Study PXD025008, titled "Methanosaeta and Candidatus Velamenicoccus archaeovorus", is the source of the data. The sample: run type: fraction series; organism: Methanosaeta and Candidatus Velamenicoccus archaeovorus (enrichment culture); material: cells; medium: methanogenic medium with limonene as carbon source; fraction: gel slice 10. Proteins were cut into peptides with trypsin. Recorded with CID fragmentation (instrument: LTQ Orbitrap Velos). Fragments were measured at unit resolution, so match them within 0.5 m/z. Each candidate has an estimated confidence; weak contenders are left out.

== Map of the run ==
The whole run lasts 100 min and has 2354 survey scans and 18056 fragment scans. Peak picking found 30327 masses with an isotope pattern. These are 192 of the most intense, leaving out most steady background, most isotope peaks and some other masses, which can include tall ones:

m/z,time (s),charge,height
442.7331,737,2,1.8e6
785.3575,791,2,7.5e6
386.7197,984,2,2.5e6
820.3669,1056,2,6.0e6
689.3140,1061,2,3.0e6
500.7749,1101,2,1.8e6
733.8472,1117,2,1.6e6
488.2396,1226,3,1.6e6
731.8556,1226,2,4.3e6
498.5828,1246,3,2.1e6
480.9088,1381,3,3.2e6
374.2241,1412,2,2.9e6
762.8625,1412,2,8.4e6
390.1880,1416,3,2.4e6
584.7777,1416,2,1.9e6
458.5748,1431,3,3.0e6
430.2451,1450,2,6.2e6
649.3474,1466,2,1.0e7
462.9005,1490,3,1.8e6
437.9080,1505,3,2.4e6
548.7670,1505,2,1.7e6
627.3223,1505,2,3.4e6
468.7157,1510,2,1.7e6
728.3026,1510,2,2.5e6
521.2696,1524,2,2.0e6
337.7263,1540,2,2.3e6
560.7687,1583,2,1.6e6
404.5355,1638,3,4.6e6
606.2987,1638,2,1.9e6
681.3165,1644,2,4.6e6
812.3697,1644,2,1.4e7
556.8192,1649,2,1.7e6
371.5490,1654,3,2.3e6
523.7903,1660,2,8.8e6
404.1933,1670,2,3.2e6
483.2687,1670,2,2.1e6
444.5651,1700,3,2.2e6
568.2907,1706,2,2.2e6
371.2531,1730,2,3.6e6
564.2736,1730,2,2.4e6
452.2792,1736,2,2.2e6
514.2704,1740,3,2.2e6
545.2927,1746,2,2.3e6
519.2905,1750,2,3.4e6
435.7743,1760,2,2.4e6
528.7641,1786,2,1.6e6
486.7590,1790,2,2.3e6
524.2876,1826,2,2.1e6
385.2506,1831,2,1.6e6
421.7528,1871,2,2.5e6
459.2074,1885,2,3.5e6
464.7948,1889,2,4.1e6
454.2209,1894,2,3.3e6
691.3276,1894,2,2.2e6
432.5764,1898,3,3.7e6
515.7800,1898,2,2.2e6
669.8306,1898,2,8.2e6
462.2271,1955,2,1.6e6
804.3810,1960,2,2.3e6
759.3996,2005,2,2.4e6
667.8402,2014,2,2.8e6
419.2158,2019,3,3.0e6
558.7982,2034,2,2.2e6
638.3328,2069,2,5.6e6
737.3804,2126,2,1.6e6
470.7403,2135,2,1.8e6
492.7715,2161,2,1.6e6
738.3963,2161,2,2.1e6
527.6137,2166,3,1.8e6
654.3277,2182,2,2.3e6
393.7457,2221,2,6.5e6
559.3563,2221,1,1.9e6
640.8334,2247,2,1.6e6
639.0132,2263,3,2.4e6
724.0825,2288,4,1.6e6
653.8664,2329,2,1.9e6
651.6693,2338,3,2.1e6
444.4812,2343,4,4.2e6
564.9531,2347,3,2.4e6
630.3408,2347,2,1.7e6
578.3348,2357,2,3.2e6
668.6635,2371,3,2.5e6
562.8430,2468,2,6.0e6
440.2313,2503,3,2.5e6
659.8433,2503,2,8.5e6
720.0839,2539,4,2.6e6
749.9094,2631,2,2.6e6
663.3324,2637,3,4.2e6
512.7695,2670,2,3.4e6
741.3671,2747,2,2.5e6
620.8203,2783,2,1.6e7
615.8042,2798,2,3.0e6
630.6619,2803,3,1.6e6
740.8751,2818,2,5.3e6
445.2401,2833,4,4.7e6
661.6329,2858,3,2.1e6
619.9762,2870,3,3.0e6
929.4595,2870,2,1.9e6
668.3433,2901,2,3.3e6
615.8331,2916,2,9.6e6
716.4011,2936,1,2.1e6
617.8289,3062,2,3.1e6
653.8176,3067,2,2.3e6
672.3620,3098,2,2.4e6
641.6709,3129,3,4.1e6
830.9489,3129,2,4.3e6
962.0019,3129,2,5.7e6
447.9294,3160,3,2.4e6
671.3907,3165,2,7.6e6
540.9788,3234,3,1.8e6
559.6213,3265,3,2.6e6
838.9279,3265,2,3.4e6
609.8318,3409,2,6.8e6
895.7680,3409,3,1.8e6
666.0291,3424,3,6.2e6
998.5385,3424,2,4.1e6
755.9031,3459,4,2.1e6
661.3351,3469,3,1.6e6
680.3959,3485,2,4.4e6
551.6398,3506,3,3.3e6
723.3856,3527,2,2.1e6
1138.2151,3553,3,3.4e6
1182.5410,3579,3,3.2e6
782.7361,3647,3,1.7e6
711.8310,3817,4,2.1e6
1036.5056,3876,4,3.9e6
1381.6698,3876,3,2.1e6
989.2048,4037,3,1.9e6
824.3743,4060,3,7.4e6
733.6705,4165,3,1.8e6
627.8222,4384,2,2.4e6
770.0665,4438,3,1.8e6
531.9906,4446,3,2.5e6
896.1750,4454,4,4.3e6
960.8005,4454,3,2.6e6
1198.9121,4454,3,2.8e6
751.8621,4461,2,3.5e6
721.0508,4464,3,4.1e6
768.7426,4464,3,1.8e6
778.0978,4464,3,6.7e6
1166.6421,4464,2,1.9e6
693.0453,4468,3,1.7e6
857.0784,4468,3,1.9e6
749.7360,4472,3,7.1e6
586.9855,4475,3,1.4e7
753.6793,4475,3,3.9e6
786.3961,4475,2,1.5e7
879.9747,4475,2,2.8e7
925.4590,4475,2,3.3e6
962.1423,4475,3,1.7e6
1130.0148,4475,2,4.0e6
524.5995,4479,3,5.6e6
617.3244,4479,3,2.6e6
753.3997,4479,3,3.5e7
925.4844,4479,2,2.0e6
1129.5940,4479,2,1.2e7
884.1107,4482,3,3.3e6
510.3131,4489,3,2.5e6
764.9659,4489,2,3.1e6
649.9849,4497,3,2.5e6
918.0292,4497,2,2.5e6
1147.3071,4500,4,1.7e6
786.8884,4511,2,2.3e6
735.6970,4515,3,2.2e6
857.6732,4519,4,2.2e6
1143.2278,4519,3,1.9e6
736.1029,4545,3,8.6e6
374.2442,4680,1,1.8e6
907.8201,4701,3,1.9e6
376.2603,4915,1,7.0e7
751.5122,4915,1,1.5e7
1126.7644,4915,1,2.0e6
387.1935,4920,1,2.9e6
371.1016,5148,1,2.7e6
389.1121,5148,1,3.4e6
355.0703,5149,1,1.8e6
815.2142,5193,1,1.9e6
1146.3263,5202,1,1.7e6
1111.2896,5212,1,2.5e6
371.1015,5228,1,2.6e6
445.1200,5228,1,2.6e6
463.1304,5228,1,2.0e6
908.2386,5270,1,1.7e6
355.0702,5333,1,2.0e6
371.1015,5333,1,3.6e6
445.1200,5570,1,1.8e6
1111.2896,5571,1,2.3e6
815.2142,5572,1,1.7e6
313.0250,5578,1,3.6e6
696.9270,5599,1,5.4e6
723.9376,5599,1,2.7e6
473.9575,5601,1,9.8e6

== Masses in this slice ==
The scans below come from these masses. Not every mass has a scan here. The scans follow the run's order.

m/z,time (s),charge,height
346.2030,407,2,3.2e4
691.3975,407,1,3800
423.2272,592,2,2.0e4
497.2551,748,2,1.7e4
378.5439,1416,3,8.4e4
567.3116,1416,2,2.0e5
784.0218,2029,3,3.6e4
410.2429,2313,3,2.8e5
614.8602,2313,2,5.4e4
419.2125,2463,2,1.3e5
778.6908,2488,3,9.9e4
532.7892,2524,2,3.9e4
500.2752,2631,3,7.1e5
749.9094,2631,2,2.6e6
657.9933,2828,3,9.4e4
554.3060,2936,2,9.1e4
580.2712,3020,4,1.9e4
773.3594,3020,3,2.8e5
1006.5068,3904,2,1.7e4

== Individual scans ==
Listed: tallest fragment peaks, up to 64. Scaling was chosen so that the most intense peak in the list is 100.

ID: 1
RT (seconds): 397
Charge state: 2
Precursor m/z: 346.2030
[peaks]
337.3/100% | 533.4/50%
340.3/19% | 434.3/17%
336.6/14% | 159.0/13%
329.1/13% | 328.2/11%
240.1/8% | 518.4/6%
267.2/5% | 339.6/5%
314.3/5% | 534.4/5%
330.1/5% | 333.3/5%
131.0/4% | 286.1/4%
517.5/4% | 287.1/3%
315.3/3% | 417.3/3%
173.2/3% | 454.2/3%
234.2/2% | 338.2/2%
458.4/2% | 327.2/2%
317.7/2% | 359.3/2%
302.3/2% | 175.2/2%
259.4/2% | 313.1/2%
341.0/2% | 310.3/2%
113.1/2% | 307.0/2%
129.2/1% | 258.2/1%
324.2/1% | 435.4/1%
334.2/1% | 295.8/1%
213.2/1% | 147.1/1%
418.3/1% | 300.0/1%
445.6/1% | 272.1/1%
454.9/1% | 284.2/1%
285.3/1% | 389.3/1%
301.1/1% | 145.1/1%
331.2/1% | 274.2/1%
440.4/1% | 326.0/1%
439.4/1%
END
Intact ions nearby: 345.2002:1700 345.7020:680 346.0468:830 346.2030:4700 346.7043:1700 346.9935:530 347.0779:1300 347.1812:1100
What each peak is:
337.3: precursor-H2O²⁺
533.4: y5
434.3: y4
159.0: b2
240.1: b3-H2O
534.4: y5 M+1
333.3: y3
417.3: y4-NH3
234.2: y2
458.4: b5
317.7: y6²⁺
359.3: b4
435.4: y4 M+1
Proposed peptides:
- GTVTVSK | confident

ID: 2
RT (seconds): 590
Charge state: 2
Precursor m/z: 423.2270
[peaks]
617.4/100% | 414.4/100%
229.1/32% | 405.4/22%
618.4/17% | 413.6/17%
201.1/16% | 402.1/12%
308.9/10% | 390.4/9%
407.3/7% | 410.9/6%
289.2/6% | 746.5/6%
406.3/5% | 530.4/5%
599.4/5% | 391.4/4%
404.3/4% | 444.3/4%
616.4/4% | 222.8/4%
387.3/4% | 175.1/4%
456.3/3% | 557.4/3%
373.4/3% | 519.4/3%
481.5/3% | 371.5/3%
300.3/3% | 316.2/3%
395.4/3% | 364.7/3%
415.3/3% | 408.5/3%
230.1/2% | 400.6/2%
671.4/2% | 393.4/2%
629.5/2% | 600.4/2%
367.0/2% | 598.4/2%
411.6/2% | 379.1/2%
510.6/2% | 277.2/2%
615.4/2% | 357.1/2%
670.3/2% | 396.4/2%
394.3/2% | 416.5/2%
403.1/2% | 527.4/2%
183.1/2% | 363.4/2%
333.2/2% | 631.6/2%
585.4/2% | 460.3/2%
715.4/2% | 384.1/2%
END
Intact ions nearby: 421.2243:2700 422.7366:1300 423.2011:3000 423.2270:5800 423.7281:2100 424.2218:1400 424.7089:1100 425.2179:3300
What each peak is:
617.4: y5
414.4: precursor-H2O²⁺
229.1: b2
618.4: y5 M+1
201.1: a2
289.2: y2
746.5: y6
530.4: y4
599.4: y5-H2O
444.3: b4
175.1: y1
557.4: b5
316.2: b3
671.4: b6
Proposed peptides:
- VESQINR | confident

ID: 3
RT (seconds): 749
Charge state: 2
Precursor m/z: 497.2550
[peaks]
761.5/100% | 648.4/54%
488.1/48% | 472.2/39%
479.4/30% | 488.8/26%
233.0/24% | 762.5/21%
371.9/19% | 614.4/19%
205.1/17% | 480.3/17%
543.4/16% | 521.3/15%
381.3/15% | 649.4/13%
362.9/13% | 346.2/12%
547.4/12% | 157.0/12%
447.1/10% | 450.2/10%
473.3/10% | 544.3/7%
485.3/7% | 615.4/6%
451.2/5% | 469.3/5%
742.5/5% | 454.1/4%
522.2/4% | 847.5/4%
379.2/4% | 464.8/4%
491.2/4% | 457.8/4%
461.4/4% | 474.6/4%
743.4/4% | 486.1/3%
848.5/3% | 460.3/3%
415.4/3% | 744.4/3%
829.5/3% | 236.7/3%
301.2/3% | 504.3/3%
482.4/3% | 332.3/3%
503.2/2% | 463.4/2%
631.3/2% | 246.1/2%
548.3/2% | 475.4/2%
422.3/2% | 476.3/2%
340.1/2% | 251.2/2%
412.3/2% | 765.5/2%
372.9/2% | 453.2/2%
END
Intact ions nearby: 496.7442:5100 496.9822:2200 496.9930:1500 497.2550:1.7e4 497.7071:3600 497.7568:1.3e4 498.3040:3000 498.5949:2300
What each peak is:
761.5: y7
648.4: y6
488.1: precursor-H2O²⁺
233.0: b2
762.5: y7 M+1
205.1: a2
381.3: y7²⁺
649.4: y6 M+1
346.2: b3
547.4: y5
447.1: b4
847.5: b8
460.3: y4
829.5: b8-H2O
332.3: y3
631.3: y6-NH3
548.3: y5 M+1
Proposed peptides:
- TMITSQGQK | confident

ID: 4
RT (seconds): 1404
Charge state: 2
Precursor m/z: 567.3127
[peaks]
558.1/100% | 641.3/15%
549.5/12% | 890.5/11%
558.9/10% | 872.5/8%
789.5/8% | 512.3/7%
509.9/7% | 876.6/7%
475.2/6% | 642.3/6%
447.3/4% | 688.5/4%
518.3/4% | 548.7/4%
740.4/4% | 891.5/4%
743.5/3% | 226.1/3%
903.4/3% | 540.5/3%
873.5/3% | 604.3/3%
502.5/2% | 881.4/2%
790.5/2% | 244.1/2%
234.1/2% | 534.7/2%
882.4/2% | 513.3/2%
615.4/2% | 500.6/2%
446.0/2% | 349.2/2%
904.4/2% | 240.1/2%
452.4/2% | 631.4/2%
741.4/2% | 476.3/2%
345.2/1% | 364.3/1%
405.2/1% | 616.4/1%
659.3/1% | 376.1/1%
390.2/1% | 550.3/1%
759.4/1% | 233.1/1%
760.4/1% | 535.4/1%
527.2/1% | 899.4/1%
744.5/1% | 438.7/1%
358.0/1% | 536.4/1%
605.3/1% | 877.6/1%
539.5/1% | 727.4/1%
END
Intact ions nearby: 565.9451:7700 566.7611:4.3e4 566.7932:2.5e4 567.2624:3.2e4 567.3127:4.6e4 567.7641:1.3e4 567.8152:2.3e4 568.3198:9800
What each peak is:
558.1: precursor-H2O²⁺
890.5: y8
872.5: y8-H2O
789.5: y7
509.9: y9²⁺
475.2: a5
688.5: y6
518.3: y4
891.5: y8 M+1
226.1: b2-H2O
790.5: y7 M+1
244.1: b2
Proposed peptides:
- DKTTGILTER | confident

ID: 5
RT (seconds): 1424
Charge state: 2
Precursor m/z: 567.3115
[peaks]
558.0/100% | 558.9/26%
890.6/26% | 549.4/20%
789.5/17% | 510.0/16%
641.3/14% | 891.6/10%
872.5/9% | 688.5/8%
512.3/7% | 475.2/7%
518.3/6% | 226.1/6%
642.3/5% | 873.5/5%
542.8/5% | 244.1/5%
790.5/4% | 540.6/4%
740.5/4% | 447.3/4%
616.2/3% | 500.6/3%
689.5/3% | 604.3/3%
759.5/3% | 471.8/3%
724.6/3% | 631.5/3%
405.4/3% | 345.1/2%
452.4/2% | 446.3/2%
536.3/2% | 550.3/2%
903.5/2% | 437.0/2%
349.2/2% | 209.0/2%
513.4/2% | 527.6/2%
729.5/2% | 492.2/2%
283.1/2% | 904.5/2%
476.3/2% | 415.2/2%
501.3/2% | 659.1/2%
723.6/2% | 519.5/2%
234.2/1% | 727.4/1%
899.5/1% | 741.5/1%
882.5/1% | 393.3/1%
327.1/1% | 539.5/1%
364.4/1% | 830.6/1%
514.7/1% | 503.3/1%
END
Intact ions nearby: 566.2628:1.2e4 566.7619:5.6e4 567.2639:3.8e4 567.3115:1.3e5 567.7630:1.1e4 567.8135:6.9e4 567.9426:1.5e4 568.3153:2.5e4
Same precursor as scan 4 and at about the same time. Shared peaks include that scan's b2, y4, y6, y7, y8 and y9²⁺.
What each peak is:
558.0: precursor-H2O²⁺
890.6: y8
789.5: y7
510.0: y9²⁺
891.6: y8 M+1
872.5: y8-H2O
688.5: y6
475.2: a5
518.3: y4
226.1: b2-H2O
244.1: b2
790.5: y7 M+1
616.2: b6
689.5: y6 M+1
631.5: y5
405.4: y3
345.1: b3
446.3: b4
519.5: y4 M+1
Proposed peptides:
- DKTTGILTER | confident

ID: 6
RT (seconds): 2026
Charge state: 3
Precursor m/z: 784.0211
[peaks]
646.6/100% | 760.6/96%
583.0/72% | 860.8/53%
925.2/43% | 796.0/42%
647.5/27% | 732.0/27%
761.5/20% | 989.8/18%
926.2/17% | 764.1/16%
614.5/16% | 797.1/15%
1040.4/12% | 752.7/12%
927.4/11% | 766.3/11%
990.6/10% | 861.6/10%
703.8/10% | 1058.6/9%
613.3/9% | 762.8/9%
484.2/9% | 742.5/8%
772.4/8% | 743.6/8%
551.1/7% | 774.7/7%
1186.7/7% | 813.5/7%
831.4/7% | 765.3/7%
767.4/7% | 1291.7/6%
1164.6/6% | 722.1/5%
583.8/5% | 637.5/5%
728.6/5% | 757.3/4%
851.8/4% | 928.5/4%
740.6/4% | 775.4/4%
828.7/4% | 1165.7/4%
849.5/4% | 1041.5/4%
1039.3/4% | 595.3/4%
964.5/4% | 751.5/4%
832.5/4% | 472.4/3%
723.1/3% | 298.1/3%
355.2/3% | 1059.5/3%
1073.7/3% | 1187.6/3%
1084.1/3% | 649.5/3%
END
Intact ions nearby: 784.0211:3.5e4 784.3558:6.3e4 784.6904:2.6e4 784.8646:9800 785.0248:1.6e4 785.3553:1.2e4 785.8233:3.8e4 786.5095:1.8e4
What each peak is:
646.6: y11²⁺
760.6: y14²⁺
583.0: y10²⁺
860.8: y16²⁺
925.2: y17²⁺ or b18²⁺
796.0: y15²⁺
732.0: y13²⁺
989.8: y18²⁺
1040.4: b11-H2O
703.8: y12²⁺
1058.6: b11
613.3: b6-H2O
484.2: b5-H2O or y4-H2O
742.5: b15-H2O²⁺
1186.7: b12
1164.6: y10
1165.7: y10 M+1
849.5: y7
1041.5: b11-H2O M+1
355.2: b4-H2O
1059.5: b11 M+1
1187.6: b12 M+1
649.5: y5
Proposed peptides:
- EGGEEEEAGGLKPM(+15.99)AAEM(+15.99)VEVR | confident

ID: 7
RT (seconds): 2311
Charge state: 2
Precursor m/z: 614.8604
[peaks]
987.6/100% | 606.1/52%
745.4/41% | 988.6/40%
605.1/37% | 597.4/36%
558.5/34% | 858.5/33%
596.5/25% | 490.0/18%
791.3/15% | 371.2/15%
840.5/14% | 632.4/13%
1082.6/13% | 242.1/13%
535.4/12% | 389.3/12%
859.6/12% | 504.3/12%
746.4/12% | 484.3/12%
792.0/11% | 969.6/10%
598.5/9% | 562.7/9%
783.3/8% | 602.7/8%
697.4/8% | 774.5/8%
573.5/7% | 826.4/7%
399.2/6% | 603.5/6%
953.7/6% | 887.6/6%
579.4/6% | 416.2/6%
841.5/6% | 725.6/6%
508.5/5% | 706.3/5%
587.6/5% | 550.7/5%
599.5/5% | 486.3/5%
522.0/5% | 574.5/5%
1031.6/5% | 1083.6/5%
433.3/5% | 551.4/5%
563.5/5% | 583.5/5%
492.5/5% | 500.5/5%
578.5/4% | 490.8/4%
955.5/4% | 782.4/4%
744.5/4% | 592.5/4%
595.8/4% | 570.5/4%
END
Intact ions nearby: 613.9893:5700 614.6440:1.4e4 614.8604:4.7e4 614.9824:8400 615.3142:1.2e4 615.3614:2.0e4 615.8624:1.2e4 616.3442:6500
What each peak is:
987.6: y8
606.1: precursor-H2O²⁺
745.4: y6
988.6: y8 M+1
597.4: b5
558.5: y9²⁺
858.5: y7
371.2: b3
840.5: b7
632.4: y5
1082.6: b9
242.1: b2
389.3: y3
859.6: y7 M+1
504.3: y4
746.4: y6 M+1
484.3: b4
969.6: y8-H2O
598.5: b5 M+1
953.7: b8
579.4: b5-H2O
725.6: b6
486.3: y4-H2O
1083.6: b9 M+1
Proposed peptides:
- LKEILQDIEK | confident

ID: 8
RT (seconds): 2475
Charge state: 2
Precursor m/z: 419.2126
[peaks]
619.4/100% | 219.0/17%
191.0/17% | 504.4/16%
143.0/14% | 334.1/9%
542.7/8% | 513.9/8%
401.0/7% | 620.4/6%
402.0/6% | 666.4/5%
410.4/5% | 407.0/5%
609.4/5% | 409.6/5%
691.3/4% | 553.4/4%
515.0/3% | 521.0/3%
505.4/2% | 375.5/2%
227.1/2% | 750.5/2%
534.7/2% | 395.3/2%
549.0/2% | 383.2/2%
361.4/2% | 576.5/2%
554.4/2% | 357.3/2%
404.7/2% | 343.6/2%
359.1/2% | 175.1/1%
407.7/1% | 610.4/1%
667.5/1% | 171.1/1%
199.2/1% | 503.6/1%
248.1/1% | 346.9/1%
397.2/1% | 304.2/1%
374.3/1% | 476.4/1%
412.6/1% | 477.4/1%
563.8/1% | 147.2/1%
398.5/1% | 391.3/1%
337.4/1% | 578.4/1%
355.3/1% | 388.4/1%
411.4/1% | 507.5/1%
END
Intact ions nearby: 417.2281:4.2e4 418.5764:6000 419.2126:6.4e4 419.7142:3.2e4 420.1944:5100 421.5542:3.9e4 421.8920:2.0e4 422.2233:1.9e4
What each peak is:
619.4: y5
219.0: b2
191.0: a2
504.4: y4
334.1: b3
620.4: y5 M+1
410.4: precursor-H2O²⁺
691.3: b6
505.4: y4 M+1
Proposed peptides:
- SMDPFLK | fairly confident

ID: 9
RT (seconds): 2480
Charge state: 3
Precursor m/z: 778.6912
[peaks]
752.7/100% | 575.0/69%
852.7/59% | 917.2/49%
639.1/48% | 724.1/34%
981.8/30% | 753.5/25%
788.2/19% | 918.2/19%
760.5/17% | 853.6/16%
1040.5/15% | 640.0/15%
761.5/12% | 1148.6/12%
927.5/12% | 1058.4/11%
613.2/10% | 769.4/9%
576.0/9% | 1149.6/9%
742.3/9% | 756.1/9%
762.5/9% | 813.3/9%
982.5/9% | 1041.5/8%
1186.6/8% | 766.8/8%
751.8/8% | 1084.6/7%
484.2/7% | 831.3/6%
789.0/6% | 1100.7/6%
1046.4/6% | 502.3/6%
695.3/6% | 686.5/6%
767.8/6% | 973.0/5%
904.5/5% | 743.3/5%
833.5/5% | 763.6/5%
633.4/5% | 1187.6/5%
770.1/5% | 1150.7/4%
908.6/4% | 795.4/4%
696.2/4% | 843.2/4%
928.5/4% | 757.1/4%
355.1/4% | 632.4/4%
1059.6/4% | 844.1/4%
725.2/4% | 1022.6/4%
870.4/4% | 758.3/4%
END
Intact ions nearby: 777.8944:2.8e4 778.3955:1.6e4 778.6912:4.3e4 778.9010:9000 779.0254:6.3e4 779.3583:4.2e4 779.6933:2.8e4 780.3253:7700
Compared with scan 6, the neutral mass is about 15.99 Da lighter. The peaks in common include that scan's b11 and b12. Moved by the same mass, divided by the ion's charge: scan 6's y5 to 633.4, y7 to 833.5, y10 to 1148.6, y10²⁺ to 575.0, y11²⁺ to 639.1.
What each peak is:
752.7: y14²⁺
575.0: y10²⁺
852.7: y16²⁺
917.2: y17²⁺ or b18²⁺
639.1: y11²⁺
724.1: y13²⁺
981.8: y18²⁺
788.2: y15²⁺
760.5: b7
1040.5: b11-H2O
1148.6: y10
927.5: b10-H2O
1058.4: b11
613.2: b6-H2O
1149.6: y10 M+1
742.3: b7-H2O or b15-H2O²⁺
813.3: b8-H2O
1041.5: b11-H2O M+1
1186.6: b12
831.3: b8
904.5: y8
833.5: y7
633.4: y5
1187.6: b12 M+1
928.5: b10-H2O M+1
1059.6: b11 M+1
870.4: b9-H2O
Proposed peptides:
- EGGEEEEAGGLKPM(+15.99)AAEMVEVR | confident

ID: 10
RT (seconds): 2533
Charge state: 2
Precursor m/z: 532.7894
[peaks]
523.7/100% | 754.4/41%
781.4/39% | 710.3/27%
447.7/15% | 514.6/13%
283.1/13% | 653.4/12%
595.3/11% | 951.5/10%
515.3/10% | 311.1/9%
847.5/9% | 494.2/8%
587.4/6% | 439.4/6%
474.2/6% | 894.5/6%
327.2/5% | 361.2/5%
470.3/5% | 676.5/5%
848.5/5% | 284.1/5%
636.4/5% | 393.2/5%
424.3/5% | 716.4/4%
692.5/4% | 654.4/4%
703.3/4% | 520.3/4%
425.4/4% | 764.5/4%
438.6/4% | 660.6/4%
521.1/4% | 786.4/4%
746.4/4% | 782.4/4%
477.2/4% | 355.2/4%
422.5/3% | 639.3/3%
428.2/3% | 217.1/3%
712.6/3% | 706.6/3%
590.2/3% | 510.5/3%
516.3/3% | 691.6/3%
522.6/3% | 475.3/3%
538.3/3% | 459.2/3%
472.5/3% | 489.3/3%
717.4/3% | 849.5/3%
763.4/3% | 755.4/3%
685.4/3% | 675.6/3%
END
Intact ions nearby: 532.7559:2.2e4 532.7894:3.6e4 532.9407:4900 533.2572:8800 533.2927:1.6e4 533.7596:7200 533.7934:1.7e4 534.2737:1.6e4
What each peak is:
523.7: precursor-H2O²⁺
781.4: y7
710.3: y6
447.7: y8²⁺
595.3: y5
951.5: y9
494.2: y4
894.5: y8
327.2: a4
470.3: b5
393.2: y3
782.4: y7 M+1
477.2: y4-NH3
355.2: b4
763.4: y7-H2O
Proposed peptides:
- IGIADTTFAR | confident

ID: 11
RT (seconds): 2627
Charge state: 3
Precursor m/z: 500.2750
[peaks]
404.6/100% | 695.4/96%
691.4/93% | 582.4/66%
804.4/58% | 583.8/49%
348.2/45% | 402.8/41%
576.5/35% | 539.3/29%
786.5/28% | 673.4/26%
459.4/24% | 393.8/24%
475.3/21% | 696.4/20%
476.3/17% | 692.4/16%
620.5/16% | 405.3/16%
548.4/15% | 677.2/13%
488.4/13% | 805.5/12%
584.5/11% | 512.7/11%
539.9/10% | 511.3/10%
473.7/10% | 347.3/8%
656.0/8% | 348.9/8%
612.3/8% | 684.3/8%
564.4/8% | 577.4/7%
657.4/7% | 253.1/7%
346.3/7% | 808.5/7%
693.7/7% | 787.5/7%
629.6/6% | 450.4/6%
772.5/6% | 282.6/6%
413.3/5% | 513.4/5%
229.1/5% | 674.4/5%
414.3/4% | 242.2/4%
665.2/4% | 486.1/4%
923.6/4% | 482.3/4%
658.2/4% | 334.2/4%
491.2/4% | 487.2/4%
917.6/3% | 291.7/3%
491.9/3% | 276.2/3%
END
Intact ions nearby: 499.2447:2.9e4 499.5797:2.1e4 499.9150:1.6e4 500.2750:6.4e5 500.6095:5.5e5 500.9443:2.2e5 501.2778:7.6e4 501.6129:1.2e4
What each peak is:
404.6: b9²⁺
695.4: b8
691.4: y7
582.4: b7
804.4: y8
348.2: b8²⁺
402.8: y8²⁺
576.5: y6
539.3: b12-H2O²⁺
786.5: y8-H2O
673.4: y7-H2O
459.4: y9²⁺
393.8: y8-H2O²⁺
475.3: y5
696.4: b8 M+1
692.4: y7 M+1
620.5: y13-H2O²⁺
548.4: b12²⁺
677.2: b15²⁺
805.5: y8 M+1
512.7: b11²⁺
511.3: b6
347.3: y3
656.0: y14-H2O²⁺
612.3: b14²⁺
564.4: b7-H2O
577.4: y6 M+1
346.3: y7²⁺
808.5: b9
787.5: y8-H2O M+1
629.6: y13²⁺
674.4: y7-H2O M+1
242.2: b3
923.6: b10
917.6: y9
276.2: y2
Proposed peptides:
- IGAPATAIIDTAGAEK | confident

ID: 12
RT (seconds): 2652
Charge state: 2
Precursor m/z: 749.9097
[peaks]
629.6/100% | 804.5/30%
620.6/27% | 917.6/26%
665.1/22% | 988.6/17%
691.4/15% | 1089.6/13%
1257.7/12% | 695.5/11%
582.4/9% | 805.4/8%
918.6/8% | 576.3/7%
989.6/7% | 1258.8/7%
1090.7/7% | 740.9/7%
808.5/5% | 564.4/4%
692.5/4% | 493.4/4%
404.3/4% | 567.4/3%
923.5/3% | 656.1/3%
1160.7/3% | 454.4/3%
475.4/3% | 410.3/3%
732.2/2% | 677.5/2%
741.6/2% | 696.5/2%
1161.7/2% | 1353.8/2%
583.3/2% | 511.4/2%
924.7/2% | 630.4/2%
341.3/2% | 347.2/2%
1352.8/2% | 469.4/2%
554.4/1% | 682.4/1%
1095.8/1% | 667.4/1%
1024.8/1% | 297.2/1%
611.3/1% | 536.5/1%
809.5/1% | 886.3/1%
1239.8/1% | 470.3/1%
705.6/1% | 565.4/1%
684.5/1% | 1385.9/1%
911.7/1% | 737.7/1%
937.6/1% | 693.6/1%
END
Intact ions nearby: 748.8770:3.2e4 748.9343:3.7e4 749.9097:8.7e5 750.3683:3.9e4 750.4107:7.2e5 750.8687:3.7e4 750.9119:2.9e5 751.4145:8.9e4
The same neutral mass as scan 11, at another charge and at about the same time. Shared peaks include scan 11's b10, y3, y5, y6, y7, y8, y9 and y13²⁺.
What each peak is:
629.6: y13²⁺
804.5: y8
620.6: y13-H2O²⁺
917.6: y9
665.1: y14²⁺
988.6: y10
691.4: y7
1089.6: y11
1257.7: y13
695.5: b8
582.4: b7
805.4: y8 M+1
918.6: y9 M+1
576.3: y6
989.6: y10 M+1
1258.8: y13 M+1
1090.7: y11 M+1
740.9: precursor-H2O²⁺
808.5: b9
564.4: b7-H2O
692.5: y7 M+1
493.4: b6-H2O
404.3: y4
923.5: b10
1160.7: y12
475.4: y5
410.3: b5
677.5: b8-H2O
696.5: b8 M+1
1161.7: y12 M+1
583.3: b7 M+1
924.7: b10 M+1
347.2: y3
809.5: b9 M+1
565.4: b7-H2O M+1
Proposed peptides:
- IGAPATAIIDTAGAEK | confident

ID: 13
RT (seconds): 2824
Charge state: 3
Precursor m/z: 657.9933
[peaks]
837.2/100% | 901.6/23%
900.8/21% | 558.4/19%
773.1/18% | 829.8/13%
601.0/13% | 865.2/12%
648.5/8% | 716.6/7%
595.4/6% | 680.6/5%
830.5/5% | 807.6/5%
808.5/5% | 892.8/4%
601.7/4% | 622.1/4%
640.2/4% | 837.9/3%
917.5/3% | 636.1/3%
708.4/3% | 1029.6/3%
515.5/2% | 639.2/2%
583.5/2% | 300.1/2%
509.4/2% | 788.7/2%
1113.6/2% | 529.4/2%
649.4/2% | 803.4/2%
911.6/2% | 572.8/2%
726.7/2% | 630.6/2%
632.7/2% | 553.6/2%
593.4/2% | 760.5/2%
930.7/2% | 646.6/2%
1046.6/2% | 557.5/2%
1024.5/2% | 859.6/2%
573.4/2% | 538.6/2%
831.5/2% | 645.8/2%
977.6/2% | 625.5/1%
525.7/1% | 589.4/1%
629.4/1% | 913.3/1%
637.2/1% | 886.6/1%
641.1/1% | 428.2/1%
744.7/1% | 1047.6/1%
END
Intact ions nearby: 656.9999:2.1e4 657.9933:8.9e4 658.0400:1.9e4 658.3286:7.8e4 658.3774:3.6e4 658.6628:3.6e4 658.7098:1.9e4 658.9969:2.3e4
What each peak is:
837.2: y15²⁺
901.6: y16²⁺
558.4: y15³⁺
680.6: y12²⁺
708.4: y6
583.5: b11²⁺
300.1: b3
509.4: y9²⁺
788.7: y14²⁺
Proposed peptides:
- GIEPSEGREPLVDVMSEK | confident

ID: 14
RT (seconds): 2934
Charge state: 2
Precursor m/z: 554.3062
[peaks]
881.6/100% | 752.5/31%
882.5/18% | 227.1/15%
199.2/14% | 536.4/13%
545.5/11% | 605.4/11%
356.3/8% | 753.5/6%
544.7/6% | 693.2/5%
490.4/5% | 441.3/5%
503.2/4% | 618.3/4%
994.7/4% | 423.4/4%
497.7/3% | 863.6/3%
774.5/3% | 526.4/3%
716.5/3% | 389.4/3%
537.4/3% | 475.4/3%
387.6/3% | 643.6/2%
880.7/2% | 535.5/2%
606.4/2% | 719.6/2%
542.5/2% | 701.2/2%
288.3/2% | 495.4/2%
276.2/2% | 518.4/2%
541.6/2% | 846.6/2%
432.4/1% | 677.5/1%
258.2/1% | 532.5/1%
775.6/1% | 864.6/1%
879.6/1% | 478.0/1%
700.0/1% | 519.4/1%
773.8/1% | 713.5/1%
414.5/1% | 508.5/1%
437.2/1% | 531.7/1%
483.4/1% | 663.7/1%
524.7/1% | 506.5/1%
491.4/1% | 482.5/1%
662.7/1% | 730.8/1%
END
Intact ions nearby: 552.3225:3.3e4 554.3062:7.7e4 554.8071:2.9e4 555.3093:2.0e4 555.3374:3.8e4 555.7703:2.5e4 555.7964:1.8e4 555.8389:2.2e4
What each peak is:
881.6: y7
752.5: y6
882.5: y7 M+1
227.1: b2
199.2: a2
545.5: precursor-H2O²⁺
605.4: y5
356.3: b3
753.5: y6 M+1
490.4: y4
441.3: y7²⁺
503.2: b4
618.3: b5
994.7: y8
863.6: y7-H2O
389.4: y3
475.4: a4
606.4: y5 M+1
864.6: y7-H2O M+1
491.4: y4 M+1
Proposed peptides:
- IIEFDTTLR | confident

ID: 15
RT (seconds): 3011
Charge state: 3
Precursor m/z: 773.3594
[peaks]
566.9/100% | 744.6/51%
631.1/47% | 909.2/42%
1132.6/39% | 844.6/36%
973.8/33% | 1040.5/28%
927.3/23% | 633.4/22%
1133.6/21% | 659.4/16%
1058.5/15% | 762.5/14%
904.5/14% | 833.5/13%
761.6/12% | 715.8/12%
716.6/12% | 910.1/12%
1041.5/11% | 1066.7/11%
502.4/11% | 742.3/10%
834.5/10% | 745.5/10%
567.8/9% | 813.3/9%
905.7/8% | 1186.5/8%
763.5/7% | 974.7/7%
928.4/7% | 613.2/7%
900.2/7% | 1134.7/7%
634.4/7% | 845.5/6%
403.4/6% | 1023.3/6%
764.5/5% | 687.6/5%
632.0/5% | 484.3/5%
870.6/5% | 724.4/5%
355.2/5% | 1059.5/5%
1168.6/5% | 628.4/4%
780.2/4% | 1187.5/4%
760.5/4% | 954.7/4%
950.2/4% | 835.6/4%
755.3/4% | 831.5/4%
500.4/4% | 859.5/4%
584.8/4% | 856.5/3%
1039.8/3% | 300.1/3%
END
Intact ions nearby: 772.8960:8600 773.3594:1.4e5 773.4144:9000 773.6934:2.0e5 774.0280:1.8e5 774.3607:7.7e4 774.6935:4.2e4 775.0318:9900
Compared with scan 9, this peptide measures about 16.00 Da lighter. Shared peaks include scan 9's b7, b8, b11, b12, y5, y7 and y8. Shifted by that mass, divided by the ion's charge: that scan's y10 to 1132.6, y10²⁺ to 566.9, y11²⁺ to 631.1, y13²⁺ to 715.8, y14²⁺ to 744.6.
What each peak is:
566.9: y10²⁺
744.6: y14²⁺
631.1: y11²⁺
909.2: y17²⁺ or b18²⁺
1132.6: y10
844.6: y16²⁺
973.8: y18²⁺
1040.5: b11-H2O
927.3: b10-H2O
633.4: y5
1133.6: y10 M+1
1058.5: b11
762.5: y6
904.5: y8
833.5: y7
715.8: y13²⁺
1041.5: b11-H2O M+1
1066.7: y20²⁺
502.4: y4
742.3: b7-H2O
813.3: b8-H2O
905.7: y8 M+1
1186.5: b12
763.5: y6 M+1
928.4: b10-H2O M+1
613.2: b6-H2O
634.4: y5 M+1
403.4: y3
687.6: y12²⁺
355.2: b4-H2O
1059.5: b11 M+1
1168.6: b12-H2O
780.2: y15²⁺
1187.5: b12 M+1
760.5: b7
831.5: b8
Proposed peptides:
- EGGEEEEAGGLKPMAAEMVEVR | confident

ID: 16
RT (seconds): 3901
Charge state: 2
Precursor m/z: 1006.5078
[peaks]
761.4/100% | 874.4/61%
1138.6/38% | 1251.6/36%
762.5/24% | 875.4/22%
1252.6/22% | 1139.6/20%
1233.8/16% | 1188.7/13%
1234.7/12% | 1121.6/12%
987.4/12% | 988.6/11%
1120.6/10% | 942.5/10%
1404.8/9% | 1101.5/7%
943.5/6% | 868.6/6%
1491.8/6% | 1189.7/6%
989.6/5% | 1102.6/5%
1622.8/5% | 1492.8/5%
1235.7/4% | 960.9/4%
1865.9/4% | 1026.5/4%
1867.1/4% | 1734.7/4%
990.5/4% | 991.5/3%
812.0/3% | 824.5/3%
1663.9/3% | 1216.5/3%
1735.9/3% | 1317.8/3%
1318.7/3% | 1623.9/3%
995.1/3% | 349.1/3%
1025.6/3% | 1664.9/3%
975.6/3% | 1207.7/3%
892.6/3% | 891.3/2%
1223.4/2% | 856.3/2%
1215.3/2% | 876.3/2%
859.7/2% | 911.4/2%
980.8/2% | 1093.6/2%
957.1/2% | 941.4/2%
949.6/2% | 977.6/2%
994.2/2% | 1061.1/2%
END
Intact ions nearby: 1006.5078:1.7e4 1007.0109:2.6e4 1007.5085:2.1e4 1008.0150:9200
What each peak is:
761.4: y7
874.4: y8
1138.6: b10
1251.6: b11
762.5: y7 M+1
875.4: y8 M+1
1252.6: b11 M+1
1139.6: b10 M+1
1233.8: b11-H2O
1188.7: y11
1121.6: b10-NH3
987.4: y9
1120.6: b10-H2O
1404.8: y13
1101.5: y10
868.6: y16²⁺
1491.8: y14
1189.7: y11 M+1
1102.6: y10 M+1
1622.8: y15
1492.8: y14 M+1
1865.9: b17
1867.1: b17 M+1
1734.7: b16
812.0: y15²⁺
824.5: b7
1663.9: b15
1317.8: y12
1318.7: y12 M+1
1623.9: y15 M+1
349.1: y3
1025.6: b9
1664.9: b15 M+1
911.4: b8
Proposed peptides:
- YLIMSSESNILPSDIAMK | confident

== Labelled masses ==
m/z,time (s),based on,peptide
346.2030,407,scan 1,GTVTVSK
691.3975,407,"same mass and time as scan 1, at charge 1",GTVTVSK
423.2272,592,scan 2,VESQINR
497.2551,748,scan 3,TMITSQGQK
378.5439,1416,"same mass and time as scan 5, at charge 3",DKTTGILTER
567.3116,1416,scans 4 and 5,DKTTGILTER
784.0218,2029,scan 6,EGGEEEEAGGLKPM(+15.99)AAEM(+15.99)VEVR
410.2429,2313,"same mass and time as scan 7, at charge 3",LKEILQDIEK
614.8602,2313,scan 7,LKEILQDIEK
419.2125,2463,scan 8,SMDPFLK
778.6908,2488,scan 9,EGGEEEEAGGLKPM(+15.99)AAEMVEVR
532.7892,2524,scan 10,IGIADTTFAR
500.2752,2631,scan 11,IGAPATAIIDTAGAEK
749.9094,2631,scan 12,IGAPATAIIDTAGAEK
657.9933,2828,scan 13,GIEPSEGREPLVDVMSEK
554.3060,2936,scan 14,IIEFDTTLR
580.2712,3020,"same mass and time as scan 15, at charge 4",EGGEEEEAGGLKPMAAEMVEVR
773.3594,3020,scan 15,EGGEEEEAGGLKPMAAEMVEVR
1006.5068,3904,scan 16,YLIMSSESNILPSDIAMK